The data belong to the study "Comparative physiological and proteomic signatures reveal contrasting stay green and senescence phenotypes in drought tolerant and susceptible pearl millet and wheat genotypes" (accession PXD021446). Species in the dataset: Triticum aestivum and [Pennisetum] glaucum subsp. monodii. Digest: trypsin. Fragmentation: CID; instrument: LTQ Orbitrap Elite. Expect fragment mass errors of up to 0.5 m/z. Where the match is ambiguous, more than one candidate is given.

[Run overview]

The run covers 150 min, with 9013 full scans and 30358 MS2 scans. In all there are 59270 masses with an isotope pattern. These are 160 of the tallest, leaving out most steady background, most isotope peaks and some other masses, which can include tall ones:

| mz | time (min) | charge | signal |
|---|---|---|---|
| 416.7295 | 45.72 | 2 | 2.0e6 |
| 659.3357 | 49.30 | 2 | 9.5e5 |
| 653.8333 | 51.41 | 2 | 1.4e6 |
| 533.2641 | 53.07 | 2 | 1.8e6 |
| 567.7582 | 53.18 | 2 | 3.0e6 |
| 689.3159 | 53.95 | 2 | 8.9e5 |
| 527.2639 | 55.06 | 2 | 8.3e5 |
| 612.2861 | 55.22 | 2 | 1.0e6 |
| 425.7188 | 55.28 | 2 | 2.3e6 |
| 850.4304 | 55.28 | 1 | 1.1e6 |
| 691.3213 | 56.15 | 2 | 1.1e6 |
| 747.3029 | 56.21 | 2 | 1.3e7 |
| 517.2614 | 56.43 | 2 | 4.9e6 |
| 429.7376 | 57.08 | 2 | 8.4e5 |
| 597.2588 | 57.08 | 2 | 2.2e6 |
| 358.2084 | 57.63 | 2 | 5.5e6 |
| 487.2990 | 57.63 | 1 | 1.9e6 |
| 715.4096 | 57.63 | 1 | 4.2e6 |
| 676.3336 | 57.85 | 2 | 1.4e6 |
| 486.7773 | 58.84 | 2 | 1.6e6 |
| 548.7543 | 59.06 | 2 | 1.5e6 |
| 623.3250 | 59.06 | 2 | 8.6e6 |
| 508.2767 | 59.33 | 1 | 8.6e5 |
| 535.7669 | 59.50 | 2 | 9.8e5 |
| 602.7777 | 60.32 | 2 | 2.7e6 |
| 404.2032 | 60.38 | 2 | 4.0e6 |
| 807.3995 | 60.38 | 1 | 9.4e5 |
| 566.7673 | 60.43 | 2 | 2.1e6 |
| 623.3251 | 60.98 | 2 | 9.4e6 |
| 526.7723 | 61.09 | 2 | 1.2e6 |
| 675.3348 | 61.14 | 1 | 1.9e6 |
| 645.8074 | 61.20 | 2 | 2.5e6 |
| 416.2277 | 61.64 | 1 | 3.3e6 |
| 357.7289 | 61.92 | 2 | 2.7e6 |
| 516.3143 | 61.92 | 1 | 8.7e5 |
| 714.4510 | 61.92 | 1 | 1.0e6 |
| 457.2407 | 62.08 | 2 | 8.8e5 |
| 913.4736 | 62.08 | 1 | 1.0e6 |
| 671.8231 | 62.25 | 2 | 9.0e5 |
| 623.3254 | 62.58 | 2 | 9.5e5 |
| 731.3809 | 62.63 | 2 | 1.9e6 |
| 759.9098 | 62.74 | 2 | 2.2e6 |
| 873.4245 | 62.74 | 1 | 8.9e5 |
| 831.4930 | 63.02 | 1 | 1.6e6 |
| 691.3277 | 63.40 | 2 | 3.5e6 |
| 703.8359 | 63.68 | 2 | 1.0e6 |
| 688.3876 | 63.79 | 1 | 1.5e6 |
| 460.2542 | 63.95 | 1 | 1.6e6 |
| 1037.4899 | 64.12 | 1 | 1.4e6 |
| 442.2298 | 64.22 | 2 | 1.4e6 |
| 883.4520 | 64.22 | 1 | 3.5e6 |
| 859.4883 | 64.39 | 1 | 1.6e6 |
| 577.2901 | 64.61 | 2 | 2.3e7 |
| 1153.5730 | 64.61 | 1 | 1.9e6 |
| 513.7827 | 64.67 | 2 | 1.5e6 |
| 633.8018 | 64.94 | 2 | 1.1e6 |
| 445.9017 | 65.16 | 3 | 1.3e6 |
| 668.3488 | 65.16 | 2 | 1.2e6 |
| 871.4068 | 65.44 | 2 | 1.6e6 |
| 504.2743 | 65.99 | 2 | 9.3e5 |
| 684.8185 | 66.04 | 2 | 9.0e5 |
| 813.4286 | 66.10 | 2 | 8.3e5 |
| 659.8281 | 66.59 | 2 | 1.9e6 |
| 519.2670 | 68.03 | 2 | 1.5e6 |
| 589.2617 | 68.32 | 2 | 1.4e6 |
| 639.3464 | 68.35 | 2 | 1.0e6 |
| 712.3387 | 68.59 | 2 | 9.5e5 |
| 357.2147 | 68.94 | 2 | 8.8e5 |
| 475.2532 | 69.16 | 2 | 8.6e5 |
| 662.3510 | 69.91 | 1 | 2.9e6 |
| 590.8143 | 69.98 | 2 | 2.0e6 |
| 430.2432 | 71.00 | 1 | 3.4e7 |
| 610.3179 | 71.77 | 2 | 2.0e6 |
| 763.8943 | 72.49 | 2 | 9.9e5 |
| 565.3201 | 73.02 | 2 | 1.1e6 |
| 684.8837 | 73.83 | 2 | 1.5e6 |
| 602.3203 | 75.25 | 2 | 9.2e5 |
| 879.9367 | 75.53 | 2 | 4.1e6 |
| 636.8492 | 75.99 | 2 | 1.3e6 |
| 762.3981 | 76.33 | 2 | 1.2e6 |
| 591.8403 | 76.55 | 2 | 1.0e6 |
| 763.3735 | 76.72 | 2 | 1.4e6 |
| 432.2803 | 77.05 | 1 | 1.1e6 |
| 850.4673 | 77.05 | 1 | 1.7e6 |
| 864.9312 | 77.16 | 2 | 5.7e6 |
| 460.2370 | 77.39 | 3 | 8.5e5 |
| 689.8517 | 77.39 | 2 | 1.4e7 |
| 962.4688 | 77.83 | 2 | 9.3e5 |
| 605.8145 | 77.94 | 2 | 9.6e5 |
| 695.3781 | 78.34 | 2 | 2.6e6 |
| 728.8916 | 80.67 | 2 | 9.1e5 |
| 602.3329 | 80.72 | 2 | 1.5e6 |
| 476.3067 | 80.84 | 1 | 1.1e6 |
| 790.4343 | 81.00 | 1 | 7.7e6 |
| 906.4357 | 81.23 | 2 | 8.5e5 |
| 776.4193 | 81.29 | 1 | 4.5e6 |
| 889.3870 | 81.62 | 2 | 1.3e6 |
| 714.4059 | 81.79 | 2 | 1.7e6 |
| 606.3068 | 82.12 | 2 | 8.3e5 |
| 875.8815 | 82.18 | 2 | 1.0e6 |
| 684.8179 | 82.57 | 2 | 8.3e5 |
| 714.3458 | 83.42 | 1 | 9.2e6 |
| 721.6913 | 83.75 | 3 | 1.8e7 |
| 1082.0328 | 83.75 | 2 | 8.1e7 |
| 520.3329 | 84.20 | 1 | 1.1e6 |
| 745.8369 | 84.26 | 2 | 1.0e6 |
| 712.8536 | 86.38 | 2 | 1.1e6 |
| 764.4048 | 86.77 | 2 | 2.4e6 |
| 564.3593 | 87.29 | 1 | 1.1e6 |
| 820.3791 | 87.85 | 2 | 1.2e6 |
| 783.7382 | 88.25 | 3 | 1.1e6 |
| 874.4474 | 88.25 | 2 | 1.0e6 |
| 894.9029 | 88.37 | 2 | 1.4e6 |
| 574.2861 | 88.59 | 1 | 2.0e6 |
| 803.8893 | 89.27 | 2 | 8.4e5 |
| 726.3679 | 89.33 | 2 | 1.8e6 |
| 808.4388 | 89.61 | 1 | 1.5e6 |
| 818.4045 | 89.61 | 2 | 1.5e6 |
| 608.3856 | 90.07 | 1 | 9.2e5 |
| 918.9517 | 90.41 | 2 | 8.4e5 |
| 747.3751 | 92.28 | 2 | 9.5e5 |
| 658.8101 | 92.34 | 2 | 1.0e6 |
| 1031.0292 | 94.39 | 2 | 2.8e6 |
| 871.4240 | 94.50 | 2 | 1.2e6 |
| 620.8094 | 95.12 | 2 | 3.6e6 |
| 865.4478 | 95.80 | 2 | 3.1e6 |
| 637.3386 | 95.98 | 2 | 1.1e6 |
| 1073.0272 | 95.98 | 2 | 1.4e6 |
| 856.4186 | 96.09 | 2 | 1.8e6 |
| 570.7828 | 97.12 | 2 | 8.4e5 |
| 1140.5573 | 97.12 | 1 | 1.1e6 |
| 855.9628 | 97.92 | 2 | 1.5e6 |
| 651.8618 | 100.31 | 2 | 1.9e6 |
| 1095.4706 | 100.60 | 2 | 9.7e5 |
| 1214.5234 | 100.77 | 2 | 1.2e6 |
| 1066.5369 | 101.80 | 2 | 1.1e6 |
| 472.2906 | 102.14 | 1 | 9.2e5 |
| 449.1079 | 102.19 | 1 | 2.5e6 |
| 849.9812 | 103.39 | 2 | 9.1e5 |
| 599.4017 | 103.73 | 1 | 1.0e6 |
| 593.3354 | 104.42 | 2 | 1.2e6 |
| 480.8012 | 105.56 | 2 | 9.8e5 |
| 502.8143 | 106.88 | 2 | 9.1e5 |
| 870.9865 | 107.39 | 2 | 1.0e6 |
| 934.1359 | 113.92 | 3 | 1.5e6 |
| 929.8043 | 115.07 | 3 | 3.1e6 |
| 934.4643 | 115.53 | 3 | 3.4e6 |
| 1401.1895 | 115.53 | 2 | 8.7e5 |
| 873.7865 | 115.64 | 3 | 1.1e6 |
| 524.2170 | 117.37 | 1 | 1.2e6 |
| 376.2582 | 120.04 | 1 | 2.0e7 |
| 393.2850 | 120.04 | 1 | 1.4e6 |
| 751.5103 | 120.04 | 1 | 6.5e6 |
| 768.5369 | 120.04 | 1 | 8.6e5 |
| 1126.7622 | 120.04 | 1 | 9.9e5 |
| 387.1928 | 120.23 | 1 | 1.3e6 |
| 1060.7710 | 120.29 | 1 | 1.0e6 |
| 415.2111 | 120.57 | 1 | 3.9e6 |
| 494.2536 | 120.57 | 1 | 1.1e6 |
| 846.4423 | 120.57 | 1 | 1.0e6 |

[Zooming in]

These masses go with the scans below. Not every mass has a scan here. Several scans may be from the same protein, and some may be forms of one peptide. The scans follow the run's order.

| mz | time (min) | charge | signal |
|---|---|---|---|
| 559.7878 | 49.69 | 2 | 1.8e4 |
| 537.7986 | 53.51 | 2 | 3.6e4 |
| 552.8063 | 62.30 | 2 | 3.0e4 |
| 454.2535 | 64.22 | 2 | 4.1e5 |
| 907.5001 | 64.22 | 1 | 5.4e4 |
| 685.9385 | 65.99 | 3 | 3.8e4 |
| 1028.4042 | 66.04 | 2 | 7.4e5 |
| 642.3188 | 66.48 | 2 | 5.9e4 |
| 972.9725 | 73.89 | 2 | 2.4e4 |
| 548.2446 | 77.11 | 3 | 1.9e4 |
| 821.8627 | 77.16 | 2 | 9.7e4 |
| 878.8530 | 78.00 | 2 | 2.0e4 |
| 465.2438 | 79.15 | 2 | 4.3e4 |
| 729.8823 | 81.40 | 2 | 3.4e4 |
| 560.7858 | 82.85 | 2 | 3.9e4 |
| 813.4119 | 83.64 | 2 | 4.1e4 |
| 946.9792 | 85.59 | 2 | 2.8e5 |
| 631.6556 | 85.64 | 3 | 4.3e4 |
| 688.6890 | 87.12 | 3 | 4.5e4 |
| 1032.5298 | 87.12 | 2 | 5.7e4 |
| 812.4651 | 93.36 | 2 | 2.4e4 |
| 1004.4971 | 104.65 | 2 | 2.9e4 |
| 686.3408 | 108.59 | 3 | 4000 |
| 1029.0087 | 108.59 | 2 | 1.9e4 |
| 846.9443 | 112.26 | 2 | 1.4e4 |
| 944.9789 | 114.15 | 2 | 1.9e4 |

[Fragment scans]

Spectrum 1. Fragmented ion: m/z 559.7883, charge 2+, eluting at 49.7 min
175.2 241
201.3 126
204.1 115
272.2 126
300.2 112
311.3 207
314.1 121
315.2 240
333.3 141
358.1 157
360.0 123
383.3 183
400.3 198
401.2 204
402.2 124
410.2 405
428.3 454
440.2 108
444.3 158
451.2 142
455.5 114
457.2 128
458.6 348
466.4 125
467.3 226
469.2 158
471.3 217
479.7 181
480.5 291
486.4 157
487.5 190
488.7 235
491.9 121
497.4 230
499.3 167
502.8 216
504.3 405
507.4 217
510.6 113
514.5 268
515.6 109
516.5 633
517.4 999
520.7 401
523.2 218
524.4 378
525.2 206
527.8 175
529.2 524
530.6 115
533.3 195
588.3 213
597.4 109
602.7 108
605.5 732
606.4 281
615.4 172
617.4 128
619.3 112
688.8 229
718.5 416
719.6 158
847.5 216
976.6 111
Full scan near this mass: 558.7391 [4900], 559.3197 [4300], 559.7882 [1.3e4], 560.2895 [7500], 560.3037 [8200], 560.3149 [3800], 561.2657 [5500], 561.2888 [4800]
Peptide candidates:
1) AAEELTK[Carbamyl]EGK - 85%
Assignments: 204.1 is y2; 333.3 is y3; 504.3 is y4; 605.5 is y5; 718.5 is y6; 360.0 is y6++; 847.5 is y7; 976.6 is y8; 524.4 is y9++; 272.2 is b3; 401.2 is b4; 514.5 is b5; 615.4 is b6; 458.6 is b8++; 383.3 is b4-H2O; 597.4 is b6-H2O; 486.4 is y4-H2O or a5; 515.6 is b5 iso1; 606.4 is y5 iso1; 719.6 is y6 iso1

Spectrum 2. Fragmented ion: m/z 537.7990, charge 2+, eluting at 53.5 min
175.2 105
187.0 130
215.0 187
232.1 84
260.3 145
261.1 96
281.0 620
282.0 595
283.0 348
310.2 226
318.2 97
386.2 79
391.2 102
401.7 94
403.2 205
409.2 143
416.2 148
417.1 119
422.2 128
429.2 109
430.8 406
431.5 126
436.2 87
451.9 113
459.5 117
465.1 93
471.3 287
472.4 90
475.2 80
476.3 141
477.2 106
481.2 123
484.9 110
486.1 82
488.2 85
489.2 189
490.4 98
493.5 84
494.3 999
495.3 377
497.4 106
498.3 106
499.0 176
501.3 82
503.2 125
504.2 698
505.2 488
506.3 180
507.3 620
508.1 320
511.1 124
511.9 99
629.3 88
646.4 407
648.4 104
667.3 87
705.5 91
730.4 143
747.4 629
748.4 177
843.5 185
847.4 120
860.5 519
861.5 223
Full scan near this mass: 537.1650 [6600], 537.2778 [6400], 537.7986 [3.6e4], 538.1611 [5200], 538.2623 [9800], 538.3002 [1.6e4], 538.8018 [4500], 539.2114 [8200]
Peptide candidates:
1) ITITNEK[Carbamyl]GR - 85%
Assignments: 175.2 is y1; 232.1 is y2; 403.2 is y3; 646.4 is y5; 747.4 is y6; 860.5 is y7; 430.8 is y7++; 843.5 is b7; 386.2 is y3-NH3; 629.3 is y5-NH3; 730.4 is y6-NH3; 748.4 is y6 iso1; 861.5 is y7 iso1

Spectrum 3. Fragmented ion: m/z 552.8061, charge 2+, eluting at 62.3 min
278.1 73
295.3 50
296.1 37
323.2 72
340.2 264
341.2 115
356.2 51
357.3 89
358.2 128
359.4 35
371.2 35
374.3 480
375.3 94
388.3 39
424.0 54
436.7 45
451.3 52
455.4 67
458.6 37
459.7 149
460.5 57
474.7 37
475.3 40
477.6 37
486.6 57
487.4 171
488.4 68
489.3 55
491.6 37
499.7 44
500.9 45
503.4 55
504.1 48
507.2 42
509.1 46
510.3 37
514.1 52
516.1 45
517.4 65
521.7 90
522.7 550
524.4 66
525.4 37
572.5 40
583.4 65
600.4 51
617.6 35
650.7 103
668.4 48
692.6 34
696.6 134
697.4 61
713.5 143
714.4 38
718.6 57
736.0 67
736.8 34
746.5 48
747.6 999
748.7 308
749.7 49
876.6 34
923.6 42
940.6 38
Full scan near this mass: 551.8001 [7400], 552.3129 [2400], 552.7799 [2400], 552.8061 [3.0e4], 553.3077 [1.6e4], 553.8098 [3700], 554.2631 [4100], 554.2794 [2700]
Peptide candidates:
1) EGK[Carbamyl]PYIQVK - 90%
Assignments: 374.3 is y3; 487.4 is y4; 650.7 is y5; 747.6 is y6; 459.7 is y7++; 358.2 is b3; 455.4 is b4; 357.3 is y3-NH3; 340.2 is b3-H2O; 600.4 is b5-H2O; 713.5 is b6-H2O; 940.6 is b8-H2O; 359.4 is b3 iso1; 375.3 is y3 iso1; 748.7 is y6 iso1

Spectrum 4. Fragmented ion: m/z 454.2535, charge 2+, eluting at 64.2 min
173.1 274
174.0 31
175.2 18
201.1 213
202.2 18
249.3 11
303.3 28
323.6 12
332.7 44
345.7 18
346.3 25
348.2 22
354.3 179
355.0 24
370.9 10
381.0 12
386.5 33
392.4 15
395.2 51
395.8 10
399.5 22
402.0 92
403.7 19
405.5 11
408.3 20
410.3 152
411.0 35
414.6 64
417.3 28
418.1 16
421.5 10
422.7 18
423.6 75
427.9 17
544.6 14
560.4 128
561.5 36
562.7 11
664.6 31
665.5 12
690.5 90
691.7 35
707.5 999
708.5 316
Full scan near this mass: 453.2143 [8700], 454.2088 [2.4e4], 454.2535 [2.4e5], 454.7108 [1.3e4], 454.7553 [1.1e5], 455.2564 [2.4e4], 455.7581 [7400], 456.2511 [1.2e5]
Peptide candidates:
1) TVFDVK[Carbamyl]R - 85%
Assignments: 346.3 is y2; 560.4 is y4; 707.5 is y5; 354.3 is y5++; 201.1 is b2; 348.2 is b3; 690.5 is y5-NH3; 173.1 is a2; 561.5 is y4 iso1; 708.5 is y5 iso1

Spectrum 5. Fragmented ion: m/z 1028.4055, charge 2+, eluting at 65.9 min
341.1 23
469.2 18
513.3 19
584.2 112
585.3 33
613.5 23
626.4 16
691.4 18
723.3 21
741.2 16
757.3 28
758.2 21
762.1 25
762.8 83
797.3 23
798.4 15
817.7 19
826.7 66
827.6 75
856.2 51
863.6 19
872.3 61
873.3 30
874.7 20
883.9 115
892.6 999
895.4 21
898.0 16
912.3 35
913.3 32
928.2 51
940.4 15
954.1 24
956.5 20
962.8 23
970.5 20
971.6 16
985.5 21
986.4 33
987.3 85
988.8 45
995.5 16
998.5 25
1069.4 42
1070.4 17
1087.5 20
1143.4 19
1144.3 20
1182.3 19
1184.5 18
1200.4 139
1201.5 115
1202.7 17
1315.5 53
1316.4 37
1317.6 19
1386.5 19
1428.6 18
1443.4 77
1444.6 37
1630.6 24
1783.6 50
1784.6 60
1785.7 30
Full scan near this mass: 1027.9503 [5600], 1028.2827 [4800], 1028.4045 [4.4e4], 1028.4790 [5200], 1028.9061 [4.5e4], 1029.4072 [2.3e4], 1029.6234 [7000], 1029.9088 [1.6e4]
Peptide candidates:
1) SGGAPGGEGADGGVDDEDHDEL - 99%
Assignments: 513.3 is y4; 757.3 is y6; 872.3 is y7; 987.3 is y8; 1143.4 is y10; 1200.4 is y11; 1315.5 is y12; 1443.4 is y14; 1783.6 is y18; 892.6 is y18++; 856.2 is b11; 913.3 is b12; 1069.4 is b14; 1184.5 is b15; 1428.6 is b17; 962.8 is b21++; 723.3 is b10-H2O; 895.4 is b12-H2O; 873.3 is y7 iso1; 1070.4 is b14 iso1; 1201.5 is y11 iso1; 1316.4 is y12 iso1; 1784.6 is y18 iso1

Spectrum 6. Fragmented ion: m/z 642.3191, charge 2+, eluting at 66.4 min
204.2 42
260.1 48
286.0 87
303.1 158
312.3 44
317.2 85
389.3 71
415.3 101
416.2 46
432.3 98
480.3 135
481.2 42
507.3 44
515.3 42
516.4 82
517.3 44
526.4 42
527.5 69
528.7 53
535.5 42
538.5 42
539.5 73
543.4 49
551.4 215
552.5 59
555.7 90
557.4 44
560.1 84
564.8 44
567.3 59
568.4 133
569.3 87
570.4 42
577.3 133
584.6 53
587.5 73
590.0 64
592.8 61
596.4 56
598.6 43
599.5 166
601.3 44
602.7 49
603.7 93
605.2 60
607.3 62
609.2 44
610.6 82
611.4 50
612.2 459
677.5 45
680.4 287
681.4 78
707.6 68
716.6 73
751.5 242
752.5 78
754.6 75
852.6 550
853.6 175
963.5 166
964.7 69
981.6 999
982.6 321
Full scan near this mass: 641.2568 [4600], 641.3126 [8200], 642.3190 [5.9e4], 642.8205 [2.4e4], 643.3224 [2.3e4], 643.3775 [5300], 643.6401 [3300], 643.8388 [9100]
Peptide candidates:
1) MK[Carbamyl]ETAEAYLGK - 85%
Assignments: 204.2 is y2; 317.2 is y3; 480.3 is y4; 551.4 is y5; 680.4 is y6; 751.5 is y7; 852.6 is y8; 981.6 is y9; 303.1 is b2; 432.3 is b3; 963.5 is y9-H2O; 415.3 is b3-NH3; 515.3 is b4-H2O; 516.4 is b4-NH3; 481.2 is y4 iso1; 552.5 is y5 iso1; 681.4 is y6 iso1; 752.5 is y7 iso1; 853.6 is y8 iso1; 982.6 is y9 iso1

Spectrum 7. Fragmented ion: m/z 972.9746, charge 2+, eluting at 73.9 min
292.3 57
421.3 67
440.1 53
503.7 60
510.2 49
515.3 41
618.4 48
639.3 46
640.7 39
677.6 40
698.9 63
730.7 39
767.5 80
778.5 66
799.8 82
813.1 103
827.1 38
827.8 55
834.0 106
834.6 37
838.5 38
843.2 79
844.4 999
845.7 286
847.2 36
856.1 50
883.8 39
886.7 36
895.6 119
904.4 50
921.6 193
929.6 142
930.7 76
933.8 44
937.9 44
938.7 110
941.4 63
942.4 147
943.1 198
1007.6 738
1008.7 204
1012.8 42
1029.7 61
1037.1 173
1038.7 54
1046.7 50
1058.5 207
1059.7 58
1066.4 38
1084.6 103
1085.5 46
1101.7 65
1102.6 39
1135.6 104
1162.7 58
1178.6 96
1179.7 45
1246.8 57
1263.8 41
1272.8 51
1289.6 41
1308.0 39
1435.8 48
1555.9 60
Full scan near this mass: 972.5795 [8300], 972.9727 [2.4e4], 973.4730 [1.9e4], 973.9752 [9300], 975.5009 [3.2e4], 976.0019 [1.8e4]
Peptide candidates:
1) FAQYEQK[Carbamyl]YPEDAATLK - 90%
Assignments: 618.4 is y6; 844.4 is y8; 1007.6 is y9; 1178.6 is y10; 1435.8 is y12; 510.2 is b4; 639.3 is b5; 767.5 is b6; 938.7 is b7; 1101.7 is b8; 921.6 is b7-NH3; 1084.6 is b8-NH3; 1008.7 is y9 iso1; 1085.5 is b8-NH3 iso1; 1102.6 is b8 iso1; 1179.7 is y10 iso1

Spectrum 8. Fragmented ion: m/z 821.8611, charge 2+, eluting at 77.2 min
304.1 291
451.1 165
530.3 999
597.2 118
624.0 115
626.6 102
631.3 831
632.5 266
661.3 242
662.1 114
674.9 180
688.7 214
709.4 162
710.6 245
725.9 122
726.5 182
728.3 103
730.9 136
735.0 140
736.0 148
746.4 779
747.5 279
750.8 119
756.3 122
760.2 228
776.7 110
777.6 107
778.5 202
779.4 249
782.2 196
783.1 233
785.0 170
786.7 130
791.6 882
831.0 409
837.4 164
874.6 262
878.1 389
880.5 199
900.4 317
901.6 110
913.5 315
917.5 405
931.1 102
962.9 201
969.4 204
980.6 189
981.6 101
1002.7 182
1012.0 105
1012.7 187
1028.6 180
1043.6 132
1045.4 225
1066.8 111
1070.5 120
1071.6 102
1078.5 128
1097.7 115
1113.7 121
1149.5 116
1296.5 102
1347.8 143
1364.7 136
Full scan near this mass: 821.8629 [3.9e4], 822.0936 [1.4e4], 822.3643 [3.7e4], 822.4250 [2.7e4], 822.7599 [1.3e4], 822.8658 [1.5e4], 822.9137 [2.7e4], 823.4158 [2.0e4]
Peptide candidates:
1) MFGDFQK[Carbamyl]DTPEER - 90%
Assignments: 304.1 is y2; 530.3 is y4; 631.3 is y5; 746.4 is y6; 917.5 is y7; 1045.4 is y8; 1364.7 is y11; 756.3 is y12++; 451.1 is b4; 735.0 is b12++; 728.3 is y6-H2O; 900.4 is y7-NH3; 709.4 is b6-NH3; 632.5 is y5 iso1; 747.5 is y6 iso1; 901.6 is y7-NH3 iso1

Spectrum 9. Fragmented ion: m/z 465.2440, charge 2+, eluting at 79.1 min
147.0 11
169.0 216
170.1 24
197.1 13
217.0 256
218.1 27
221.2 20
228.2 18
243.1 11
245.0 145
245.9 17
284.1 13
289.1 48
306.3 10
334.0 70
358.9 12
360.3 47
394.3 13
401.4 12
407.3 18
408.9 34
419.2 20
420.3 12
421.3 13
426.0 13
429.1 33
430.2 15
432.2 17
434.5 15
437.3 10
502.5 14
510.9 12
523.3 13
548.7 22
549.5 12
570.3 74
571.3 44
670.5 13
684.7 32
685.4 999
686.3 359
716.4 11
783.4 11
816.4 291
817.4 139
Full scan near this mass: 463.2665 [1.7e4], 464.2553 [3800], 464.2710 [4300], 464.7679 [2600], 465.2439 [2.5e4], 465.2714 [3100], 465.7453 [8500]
Peptide candidates:
1) IMDYFIK - 75%
2) LMDYFIK - 25%
The sequence fits with Ile and with Leu.
Assignments (best match): 570.3 is y4; 685.4 is y5; 816.4 is y6; 408.9 is y6++; 245.0 is b2; 360.3 is b3; 217.0 is a2; 686.3 is y5 iso1; 817.4 is y6 iso1

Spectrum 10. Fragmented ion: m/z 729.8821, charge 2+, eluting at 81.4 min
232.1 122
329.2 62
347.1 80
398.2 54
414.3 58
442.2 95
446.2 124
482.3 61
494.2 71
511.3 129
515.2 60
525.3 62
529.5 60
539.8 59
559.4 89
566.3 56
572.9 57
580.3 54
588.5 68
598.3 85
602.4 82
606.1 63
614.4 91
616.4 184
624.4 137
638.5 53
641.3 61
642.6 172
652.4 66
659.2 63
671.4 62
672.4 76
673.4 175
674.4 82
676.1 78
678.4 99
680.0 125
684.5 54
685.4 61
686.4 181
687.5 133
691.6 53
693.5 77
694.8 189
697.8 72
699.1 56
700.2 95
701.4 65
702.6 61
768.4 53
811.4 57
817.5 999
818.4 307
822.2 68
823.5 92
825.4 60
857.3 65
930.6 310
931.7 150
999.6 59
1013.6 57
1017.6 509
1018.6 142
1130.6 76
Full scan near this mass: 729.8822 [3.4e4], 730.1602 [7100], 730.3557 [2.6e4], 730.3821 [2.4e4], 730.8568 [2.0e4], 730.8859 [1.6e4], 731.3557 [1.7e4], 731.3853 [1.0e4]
Peptide candidates:
1) GVGDLSLSGGGIVDGR - 99%
Assignments: 232.1 is y2; 347.1 is y3; 446.2 is y4; 559.4 is y5; 616.4 is y6; 673.4 is y7; 817.5 is y9; 930.6 is y10; 1017.6 is y11; 1130.6 is y12; 329.2 is b4; 442.2 is b5; 529.5 is b6; 1013.6 is b12; 999.6 is y11-H2O; 511.3 is b6-H2O; 624.4 is b7-H2O; 768.4 is b9-H2O; 825.4 is b10-H2O; 414.3 is a5; 614.4 is a7; 674.4 is y7 iso1; 818.4 is y9 iso1; 931.7 is y10 iso1; 1018.6 is y11 iso1

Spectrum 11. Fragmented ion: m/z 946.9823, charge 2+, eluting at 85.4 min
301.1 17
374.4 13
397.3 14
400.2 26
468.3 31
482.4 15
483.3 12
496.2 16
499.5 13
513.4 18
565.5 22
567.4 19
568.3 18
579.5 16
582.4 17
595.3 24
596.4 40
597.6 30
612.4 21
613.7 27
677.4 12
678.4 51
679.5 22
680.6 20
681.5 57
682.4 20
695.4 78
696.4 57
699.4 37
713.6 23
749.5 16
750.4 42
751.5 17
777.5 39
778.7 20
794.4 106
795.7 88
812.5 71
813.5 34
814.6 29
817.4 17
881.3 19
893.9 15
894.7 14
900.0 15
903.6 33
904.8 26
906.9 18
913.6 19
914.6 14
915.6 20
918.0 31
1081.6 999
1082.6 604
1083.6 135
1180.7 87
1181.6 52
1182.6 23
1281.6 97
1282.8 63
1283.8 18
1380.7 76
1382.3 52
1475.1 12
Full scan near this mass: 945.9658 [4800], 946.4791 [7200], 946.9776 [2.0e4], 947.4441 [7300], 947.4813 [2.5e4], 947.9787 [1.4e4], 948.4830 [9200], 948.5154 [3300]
Peptide candidates:
1) INDAVVTVPAYFNDAQR - 90%
Assignments: 750.4 is y6; 1081.6 is y9; 1180.7 is y10; 1281.6 is y11; 1380.7 is y12; 612.4 is b6; 812.5 is b8; 595.3 is b6-NH3; 695.4 is b7-H2O; 794.4 is b8-H2O; 751.5 is y6 iso1; 813.5 is b8 iso1; 1082.6 is y9 iso1; 1181.6 is y10 iso1; 1282.8 is y11 iso1

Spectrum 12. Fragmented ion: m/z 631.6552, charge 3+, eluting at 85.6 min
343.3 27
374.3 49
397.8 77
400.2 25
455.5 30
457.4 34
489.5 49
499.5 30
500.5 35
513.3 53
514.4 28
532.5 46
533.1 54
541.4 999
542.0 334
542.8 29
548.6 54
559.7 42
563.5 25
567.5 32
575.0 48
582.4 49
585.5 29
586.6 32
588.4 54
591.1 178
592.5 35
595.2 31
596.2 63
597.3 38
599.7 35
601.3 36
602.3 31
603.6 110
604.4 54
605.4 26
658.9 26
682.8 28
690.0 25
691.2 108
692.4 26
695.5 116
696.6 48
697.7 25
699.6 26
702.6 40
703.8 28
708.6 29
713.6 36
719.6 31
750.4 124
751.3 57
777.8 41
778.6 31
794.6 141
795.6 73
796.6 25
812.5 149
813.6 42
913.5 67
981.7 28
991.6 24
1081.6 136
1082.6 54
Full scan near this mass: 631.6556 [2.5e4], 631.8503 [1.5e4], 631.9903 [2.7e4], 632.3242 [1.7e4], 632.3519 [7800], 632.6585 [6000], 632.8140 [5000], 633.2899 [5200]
Same neutral mass as scan 11, in a different charge state and at about the same time. Shared peaks include scan 11's b8, y6 and y9.
Peptide candidates:
1) INDAVVTVPAYFNDAQR - 99%
Assignments: 374.3 is y3; 603.6 is y5; 750.4 is y6; 913.5 is y7; 1081.6 is y9; 541.4 is y9++; 591.1 is y10++; 691.2 is y12++; 513.3 is b5; 713.6 is b7; 812.5 is b8; 695.5 is b7-H2O; 794.6 is b8-H2O; 604.4 is y5 iso1; 696.6 is b7-H2O iso1; 751.3 is y6 iso1; 795.6 is b8-H2O iso1; 813.6 is b8 iso1; 1082.6 is y9 iso1

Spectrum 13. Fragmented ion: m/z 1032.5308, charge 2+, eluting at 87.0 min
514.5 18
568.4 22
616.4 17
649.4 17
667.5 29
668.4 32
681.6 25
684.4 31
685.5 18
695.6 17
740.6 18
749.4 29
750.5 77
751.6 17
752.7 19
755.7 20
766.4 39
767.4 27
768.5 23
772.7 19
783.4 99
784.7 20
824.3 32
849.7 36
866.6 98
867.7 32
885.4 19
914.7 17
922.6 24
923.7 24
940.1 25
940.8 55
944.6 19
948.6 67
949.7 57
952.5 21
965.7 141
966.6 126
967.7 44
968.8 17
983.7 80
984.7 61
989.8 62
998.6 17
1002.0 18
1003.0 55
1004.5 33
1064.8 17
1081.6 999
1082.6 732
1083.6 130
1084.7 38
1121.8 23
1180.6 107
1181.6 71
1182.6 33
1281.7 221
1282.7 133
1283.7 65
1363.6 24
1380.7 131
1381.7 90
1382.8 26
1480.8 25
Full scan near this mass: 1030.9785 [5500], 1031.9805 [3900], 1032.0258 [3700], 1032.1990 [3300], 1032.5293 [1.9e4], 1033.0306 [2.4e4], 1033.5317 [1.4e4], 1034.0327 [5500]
Peptide candidates:
1) K[Carbamyl]INDAVVTVPAYFNDAQR - 40%
Assignments: 750.5 is y6; 1081.6 is y9; 1180.6 is y10; 1281.7 is y11; 1380.7 is y12; 684.4 is b6; 783.4 is b7; 983.7 is b9; 568.4 is b5-NH3; 667.5 is b6-NH3; 766.4 is b7-NH3; 866.6 is b8-H2O; 965.7 is b9-H2O; 755.7 is a7; 685.5 is b6 iso1; 751.6 is y6 iso1; 984.7 is b9 iso1; 1082.6 is y9 iso1; 1181.6 is y10 iso1; 1282.7 is y11 iso1; 1381.7 is y12 iso1

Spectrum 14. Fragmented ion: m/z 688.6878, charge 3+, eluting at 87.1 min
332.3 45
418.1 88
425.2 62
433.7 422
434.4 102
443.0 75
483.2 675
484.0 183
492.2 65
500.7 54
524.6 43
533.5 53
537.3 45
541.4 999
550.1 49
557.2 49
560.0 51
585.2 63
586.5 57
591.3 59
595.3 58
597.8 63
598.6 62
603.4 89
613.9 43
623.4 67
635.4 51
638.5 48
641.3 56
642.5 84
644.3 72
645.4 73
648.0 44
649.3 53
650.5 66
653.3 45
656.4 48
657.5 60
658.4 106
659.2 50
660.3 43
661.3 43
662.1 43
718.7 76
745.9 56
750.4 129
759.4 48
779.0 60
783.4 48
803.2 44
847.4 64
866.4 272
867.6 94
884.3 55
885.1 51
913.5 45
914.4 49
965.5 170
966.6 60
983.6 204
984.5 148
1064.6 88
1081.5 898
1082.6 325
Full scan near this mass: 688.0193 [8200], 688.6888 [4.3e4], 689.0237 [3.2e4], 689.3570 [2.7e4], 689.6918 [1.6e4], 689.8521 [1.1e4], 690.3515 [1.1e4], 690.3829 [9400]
Peptide candidates:
1) K[Carbamyl]INDAVVTVPAYFNDAQR - 35%
Assignments: 603.4 is y5; 750.4 is y6; 913.5 is y7; 984.5 is y8; 1081.5 is y9; 541.4 is y9++; 641.3 is y11++; 783.4 is b7; 983.6 is b9; 492.2 is b9++; 658.4 is b12++; 1064.6 is y9-NH3; 866.4 is b8-H2O; 965.5 is b9-H2O; 483.2 is b9-H2O++; 867.6 is b8-H2O iso1; 966.6 is b9-H2O iso1; 1082.6 is y9 iso1

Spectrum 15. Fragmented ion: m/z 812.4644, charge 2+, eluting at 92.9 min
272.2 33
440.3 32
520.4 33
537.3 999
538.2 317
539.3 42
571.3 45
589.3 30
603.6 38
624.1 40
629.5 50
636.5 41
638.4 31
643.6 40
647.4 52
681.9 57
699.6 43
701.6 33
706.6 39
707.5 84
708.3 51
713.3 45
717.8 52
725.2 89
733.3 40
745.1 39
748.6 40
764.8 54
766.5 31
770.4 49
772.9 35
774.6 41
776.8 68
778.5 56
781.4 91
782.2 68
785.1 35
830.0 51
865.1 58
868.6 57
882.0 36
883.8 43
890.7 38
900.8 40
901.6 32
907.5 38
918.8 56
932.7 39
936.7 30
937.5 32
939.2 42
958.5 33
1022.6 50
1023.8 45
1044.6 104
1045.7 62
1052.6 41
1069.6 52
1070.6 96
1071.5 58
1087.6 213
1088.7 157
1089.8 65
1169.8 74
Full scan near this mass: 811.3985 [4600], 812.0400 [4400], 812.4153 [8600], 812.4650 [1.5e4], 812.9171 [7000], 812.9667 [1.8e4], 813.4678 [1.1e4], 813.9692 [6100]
Peptide candidates:
1) LLGK[Carbamyl]FDLSGIPPAPR - 65%
2) [Carbamyl]-LLGKFDLSGIPPAPR - 20%
Localization is not certain.
Assignments (best match): 272.2 is y2; 440.3 is y4; 537.3 is y5; 707.5 is y7; 907.5 is y9; 1022.6 is y10; 1169.8 is y11; 1087.6 is b10; 520.4 is y5-NH3; 890.7 is y9-NH3; 1069.6 is b10-H2O; 1070.6 is b10-NH3; 538.2 is y5 iso1; 1071.5 is b10-NH3 iso1; 1088.7 is b10 iso1

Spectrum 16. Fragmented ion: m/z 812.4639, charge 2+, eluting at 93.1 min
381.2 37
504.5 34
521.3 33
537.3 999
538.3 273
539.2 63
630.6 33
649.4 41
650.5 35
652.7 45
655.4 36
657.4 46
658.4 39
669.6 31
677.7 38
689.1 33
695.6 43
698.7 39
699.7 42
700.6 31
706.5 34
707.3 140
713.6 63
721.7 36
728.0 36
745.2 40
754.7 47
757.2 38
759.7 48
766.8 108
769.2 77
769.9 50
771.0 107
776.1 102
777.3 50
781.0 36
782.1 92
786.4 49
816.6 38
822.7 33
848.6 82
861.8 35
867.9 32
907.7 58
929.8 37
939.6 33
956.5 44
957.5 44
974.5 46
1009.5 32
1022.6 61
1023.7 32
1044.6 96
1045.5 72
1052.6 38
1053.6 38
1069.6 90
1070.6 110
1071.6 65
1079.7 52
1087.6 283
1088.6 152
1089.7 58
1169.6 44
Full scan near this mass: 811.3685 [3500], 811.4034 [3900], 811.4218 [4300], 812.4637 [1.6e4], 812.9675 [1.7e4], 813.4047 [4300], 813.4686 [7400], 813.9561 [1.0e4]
Peptide candidates: not identified

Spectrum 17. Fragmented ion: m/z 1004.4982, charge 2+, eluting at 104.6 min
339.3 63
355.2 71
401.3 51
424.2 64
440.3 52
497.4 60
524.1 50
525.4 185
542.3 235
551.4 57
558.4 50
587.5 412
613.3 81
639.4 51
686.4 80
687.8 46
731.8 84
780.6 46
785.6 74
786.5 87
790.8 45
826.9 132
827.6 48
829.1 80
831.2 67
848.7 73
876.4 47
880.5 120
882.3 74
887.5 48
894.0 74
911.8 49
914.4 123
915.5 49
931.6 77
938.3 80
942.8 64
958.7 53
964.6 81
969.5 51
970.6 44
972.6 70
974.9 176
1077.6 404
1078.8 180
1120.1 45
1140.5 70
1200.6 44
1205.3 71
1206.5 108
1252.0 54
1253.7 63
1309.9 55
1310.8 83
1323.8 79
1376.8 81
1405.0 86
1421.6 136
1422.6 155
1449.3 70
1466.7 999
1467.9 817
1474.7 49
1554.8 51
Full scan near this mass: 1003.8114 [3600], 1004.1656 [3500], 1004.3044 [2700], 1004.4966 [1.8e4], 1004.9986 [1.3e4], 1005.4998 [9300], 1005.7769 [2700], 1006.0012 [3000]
Peptide candidates:
1) ANLGWPYEPFFVPEDVK - 99%
Assignments: 587.5 is y5; 686.4 is y6; 1077.6 is y9; 1206.5 is y10; 1466.7 is y12; 826.9 is y13++; 542.3 is b5; 639.4 is b6; 1421.6 is b12; 339.3 is b4-NH3; 525.4 is b5-NH3; 914.4 is b8-NH3; 915.5 is b8-NH3 iso1; 1467.9 is y12 iso1

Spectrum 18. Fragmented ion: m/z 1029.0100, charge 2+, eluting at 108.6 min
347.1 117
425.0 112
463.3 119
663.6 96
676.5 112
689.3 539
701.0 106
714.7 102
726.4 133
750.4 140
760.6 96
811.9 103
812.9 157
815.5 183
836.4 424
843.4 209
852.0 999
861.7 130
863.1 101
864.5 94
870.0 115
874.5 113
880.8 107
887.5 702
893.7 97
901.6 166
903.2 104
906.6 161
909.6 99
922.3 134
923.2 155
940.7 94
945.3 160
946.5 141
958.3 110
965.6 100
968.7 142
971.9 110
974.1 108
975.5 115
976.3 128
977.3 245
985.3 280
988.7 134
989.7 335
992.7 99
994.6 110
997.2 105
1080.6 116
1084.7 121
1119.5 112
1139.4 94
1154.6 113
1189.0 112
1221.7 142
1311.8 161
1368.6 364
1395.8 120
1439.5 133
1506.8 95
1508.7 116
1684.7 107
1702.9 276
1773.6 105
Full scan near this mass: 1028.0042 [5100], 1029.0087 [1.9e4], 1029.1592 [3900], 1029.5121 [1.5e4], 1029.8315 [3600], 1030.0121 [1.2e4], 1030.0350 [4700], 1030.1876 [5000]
Peptide candidates:
1) [Acetyl]-AVAAPGQLNLDEFPSWGSR - 99%
Assignments: 689.3 is y6; 836.4 is y7; 1080.6 is y9; 1702.9 is y15; 852.0 is y15++; 887.5 is y16++; 923.2 is y17++; 750.4 is b8; 864.5 is b9; 1221.7 is b12; 1368.6 is b13

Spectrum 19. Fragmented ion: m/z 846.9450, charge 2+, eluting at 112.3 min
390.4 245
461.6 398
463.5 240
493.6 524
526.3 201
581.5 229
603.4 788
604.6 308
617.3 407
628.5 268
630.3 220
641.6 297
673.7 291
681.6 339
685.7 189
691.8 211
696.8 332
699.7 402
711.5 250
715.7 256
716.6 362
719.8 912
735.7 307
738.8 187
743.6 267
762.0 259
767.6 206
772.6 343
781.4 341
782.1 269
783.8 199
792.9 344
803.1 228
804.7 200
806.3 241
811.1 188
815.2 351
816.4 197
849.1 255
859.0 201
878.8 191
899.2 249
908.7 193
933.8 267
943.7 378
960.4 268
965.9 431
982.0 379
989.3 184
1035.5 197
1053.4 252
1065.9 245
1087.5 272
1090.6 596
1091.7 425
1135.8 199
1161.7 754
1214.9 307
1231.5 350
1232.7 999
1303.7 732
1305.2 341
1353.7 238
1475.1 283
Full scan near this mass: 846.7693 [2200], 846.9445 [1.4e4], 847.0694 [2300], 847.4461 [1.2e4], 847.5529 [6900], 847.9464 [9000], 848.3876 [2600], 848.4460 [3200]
Peptide candidates:
1) EYGITAENVIAAAK[Carbamyl]SL - 90%
Assignments: 390.4 is y3; 603.4 is y6; 716.6 is y7; 1090.6 is b10; 1161.7 is b11; 1232.7 is b12; 1303.7 is b13; 781.4 is b15++; 617.3 is b6-H2O; 960.4 is b9-NH3; 604.6 is y6 iso1; 1091.7 is b10 iso1

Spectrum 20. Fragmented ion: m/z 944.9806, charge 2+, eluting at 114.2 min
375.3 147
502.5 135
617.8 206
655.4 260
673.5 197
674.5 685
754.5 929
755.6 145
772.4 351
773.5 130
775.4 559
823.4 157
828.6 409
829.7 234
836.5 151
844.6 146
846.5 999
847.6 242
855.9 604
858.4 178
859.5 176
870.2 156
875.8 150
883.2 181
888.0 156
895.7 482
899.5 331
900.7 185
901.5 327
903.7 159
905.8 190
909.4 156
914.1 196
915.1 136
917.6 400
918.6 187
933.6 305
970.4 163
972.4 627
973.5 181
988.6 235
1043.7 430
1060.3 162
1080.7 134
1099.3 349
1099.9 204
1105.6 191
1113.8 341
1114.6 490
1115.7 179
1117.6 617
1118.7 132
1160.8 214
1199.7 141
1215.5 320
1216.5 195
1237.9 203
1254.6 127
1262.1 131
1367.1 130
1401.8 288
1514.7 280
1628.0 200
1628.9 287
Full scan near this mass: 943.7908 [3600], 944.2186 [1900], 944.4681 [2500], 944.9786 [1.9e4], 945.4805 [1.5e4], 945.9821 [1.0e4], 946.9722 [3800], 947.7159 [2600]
Peptide candidates:
1) [Carbamyl]-ASAAVETVEAAATGELLDK - 85%
Assignments: 375.3 is y3; 674.5 is y6; 775.4 is y7; 846.5 is y8; 917.6 is y9; 988.6 is y10; 1117.6 is y11; 844.6 is y17++; 888.0 is y18++; 673.5 is b7; 772.4 is b8; 901.5 is b9; 972.4 is b10; 1114.6 is b12; 1215.5 is b13; 1401.8 is b15; 1514.7 is b16; 655.4 is b7-H2O; 754.5 is b8-H2O; 1254.6 is b14-H2O; 755.6 is b8-H2O iso1; 773.5 is b8 iso1; 847.6 is y8 iso1; 918.6 is y9 iso1; 973.5 is b10 iso1; 1115.7 is b12 iso1; 1118.7 is y11 iso1; 1216.5 is b13 iso1

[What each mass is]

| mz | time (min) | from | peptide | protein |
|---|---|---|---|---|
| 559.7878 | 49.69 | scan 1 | AAEELTK[Carbamyl]EGK | transketolase (A0A3B6TID0) |
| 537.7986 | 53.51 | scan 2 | ITITNEK[Carbamyl]GR | ER molecular chaperone (R9W6A6) |
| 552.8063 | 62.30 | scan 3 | EGK[Carbamyl]PYIQVK | ER molecular chaperone (R9W6A6) |
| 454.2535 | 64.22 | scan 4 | TVFDVK[Carbamyl]R | ER molecular chaperone (R9W6A6) |
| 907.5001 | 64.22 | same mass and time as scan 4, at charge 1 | TVFDVK[Carbamyl]R | ER molecular chaperone (R9W6A6) |
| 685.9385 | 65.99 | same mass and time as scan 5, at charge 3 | SGGAPGGEGADGGVDDEDHDEL | ER molecular chaperone (R9W6A6) |
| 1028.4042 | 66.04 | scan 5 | SGGAPGGEGADGGVDDEDHDEL | ER molecular chaperone (R9W6A6) |
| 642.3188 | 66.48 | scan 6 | MK[Carbamyl]ETAEAYLGK | ER molecular chaperone (R9W6A6) |
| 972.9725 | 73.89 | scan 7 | FAQYEQK[Carbamyl]YPEDAATLK | transketolase (A0A3B6TID0) |
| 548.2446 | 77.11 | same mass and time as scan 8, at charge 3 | MFGDFQK[Carbamyl]DTPEER | transketolase (A0A3B6TID0) |
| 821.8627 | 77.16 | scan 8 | MFGDFQK[Carbamyl]DTPEER | transketolase (A0A3B6TID0) |
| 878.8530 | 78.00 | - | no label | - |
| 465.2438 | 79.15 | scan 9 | IMDYFIK (I or L uncertain) | ER molecular chaperone (R9W6A6) |
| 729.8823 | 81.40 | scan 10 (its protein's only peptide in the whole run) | GVGDLSLSGGGIVDGR | Polygalacturonase, putative,expressed (D8L9U0) (rests on one peptide) |
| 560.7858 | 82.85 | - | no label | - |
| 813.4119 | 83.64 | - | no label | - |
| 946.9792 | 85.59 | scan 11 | INDAVVTVPAYFNDAQR | ER molecular chaperone (R9W6A6) |
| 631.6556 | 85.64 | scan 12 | INDAVVTVPAYFNDAQR | ER molecular chaperone (R9W6A6) |
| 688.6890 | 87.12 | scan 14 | K[Carbamyl]INDAVVTVPAYFNDAQR (only a guess) | ER molecular chaperone (R9W6A6), if the peptide is right |
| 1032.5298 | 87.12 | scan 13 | K[Carbamyl]INDAVVTVPAYFNDAQR (only a guess) | ER molecular chaperone (R9W6A6), if the peptide is right |
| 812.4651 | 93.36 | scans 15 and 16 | LLGK[Carbamyl]FDLSGIPPAPR (site uncertain) | ER molecular chaperone (R9W6A6) |
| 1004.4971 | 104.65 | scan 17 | ANLGWPYEPFFVPEDVK | transketolase (A0A3B6TID0) |
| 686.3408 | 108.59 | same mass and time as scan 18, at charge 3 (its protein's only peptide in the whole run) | [Acetyl]-AVAAPGQLNLDEFPSWGSR | Protein kinase domain-containing protein (A0A9R1FS91) (rests on one peptide) |
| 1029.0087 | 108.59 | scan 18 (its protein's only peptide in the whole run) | [Acetyl]-AVAAPGQLNLDEFPSWGSR | Protein kinase domain-containing protein (A0A9R1FS91) (rests on one peptide) |
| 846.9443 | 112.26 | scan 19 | EYGITAENVIAAAK[Carbamyl]SL | transketolase (A0A3B6TID0) |
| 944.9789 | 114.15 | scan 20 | [Carbamyl]-ASAAVETVEAAATGELLDK | transketolase (A0A3B6TID0) |

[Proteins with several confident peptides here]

- Scans 1, 7, 8, 17, 19 and 20: 6 peptides of transketolase (LOC123165497, A0A3B6TID0, Triticum aestivum). These scans cover residues 70-88, 359-375, 396-411, 473-485, 650-659 and 730-745 of its 745 residues.
- Scans 2, 3, 4, 5, 6, 9, 11, 12 and 15: 8 peptides of ER molecular chaperone (LOC123135612, R9W6A6, Triticum aestivum). These scans cover residues 95-101, 127-135, 157-167, 169-185, 266-272, 484-498, 530-538 and 644-665 of its 665 residues. Scans 13 and 14 may belong here too.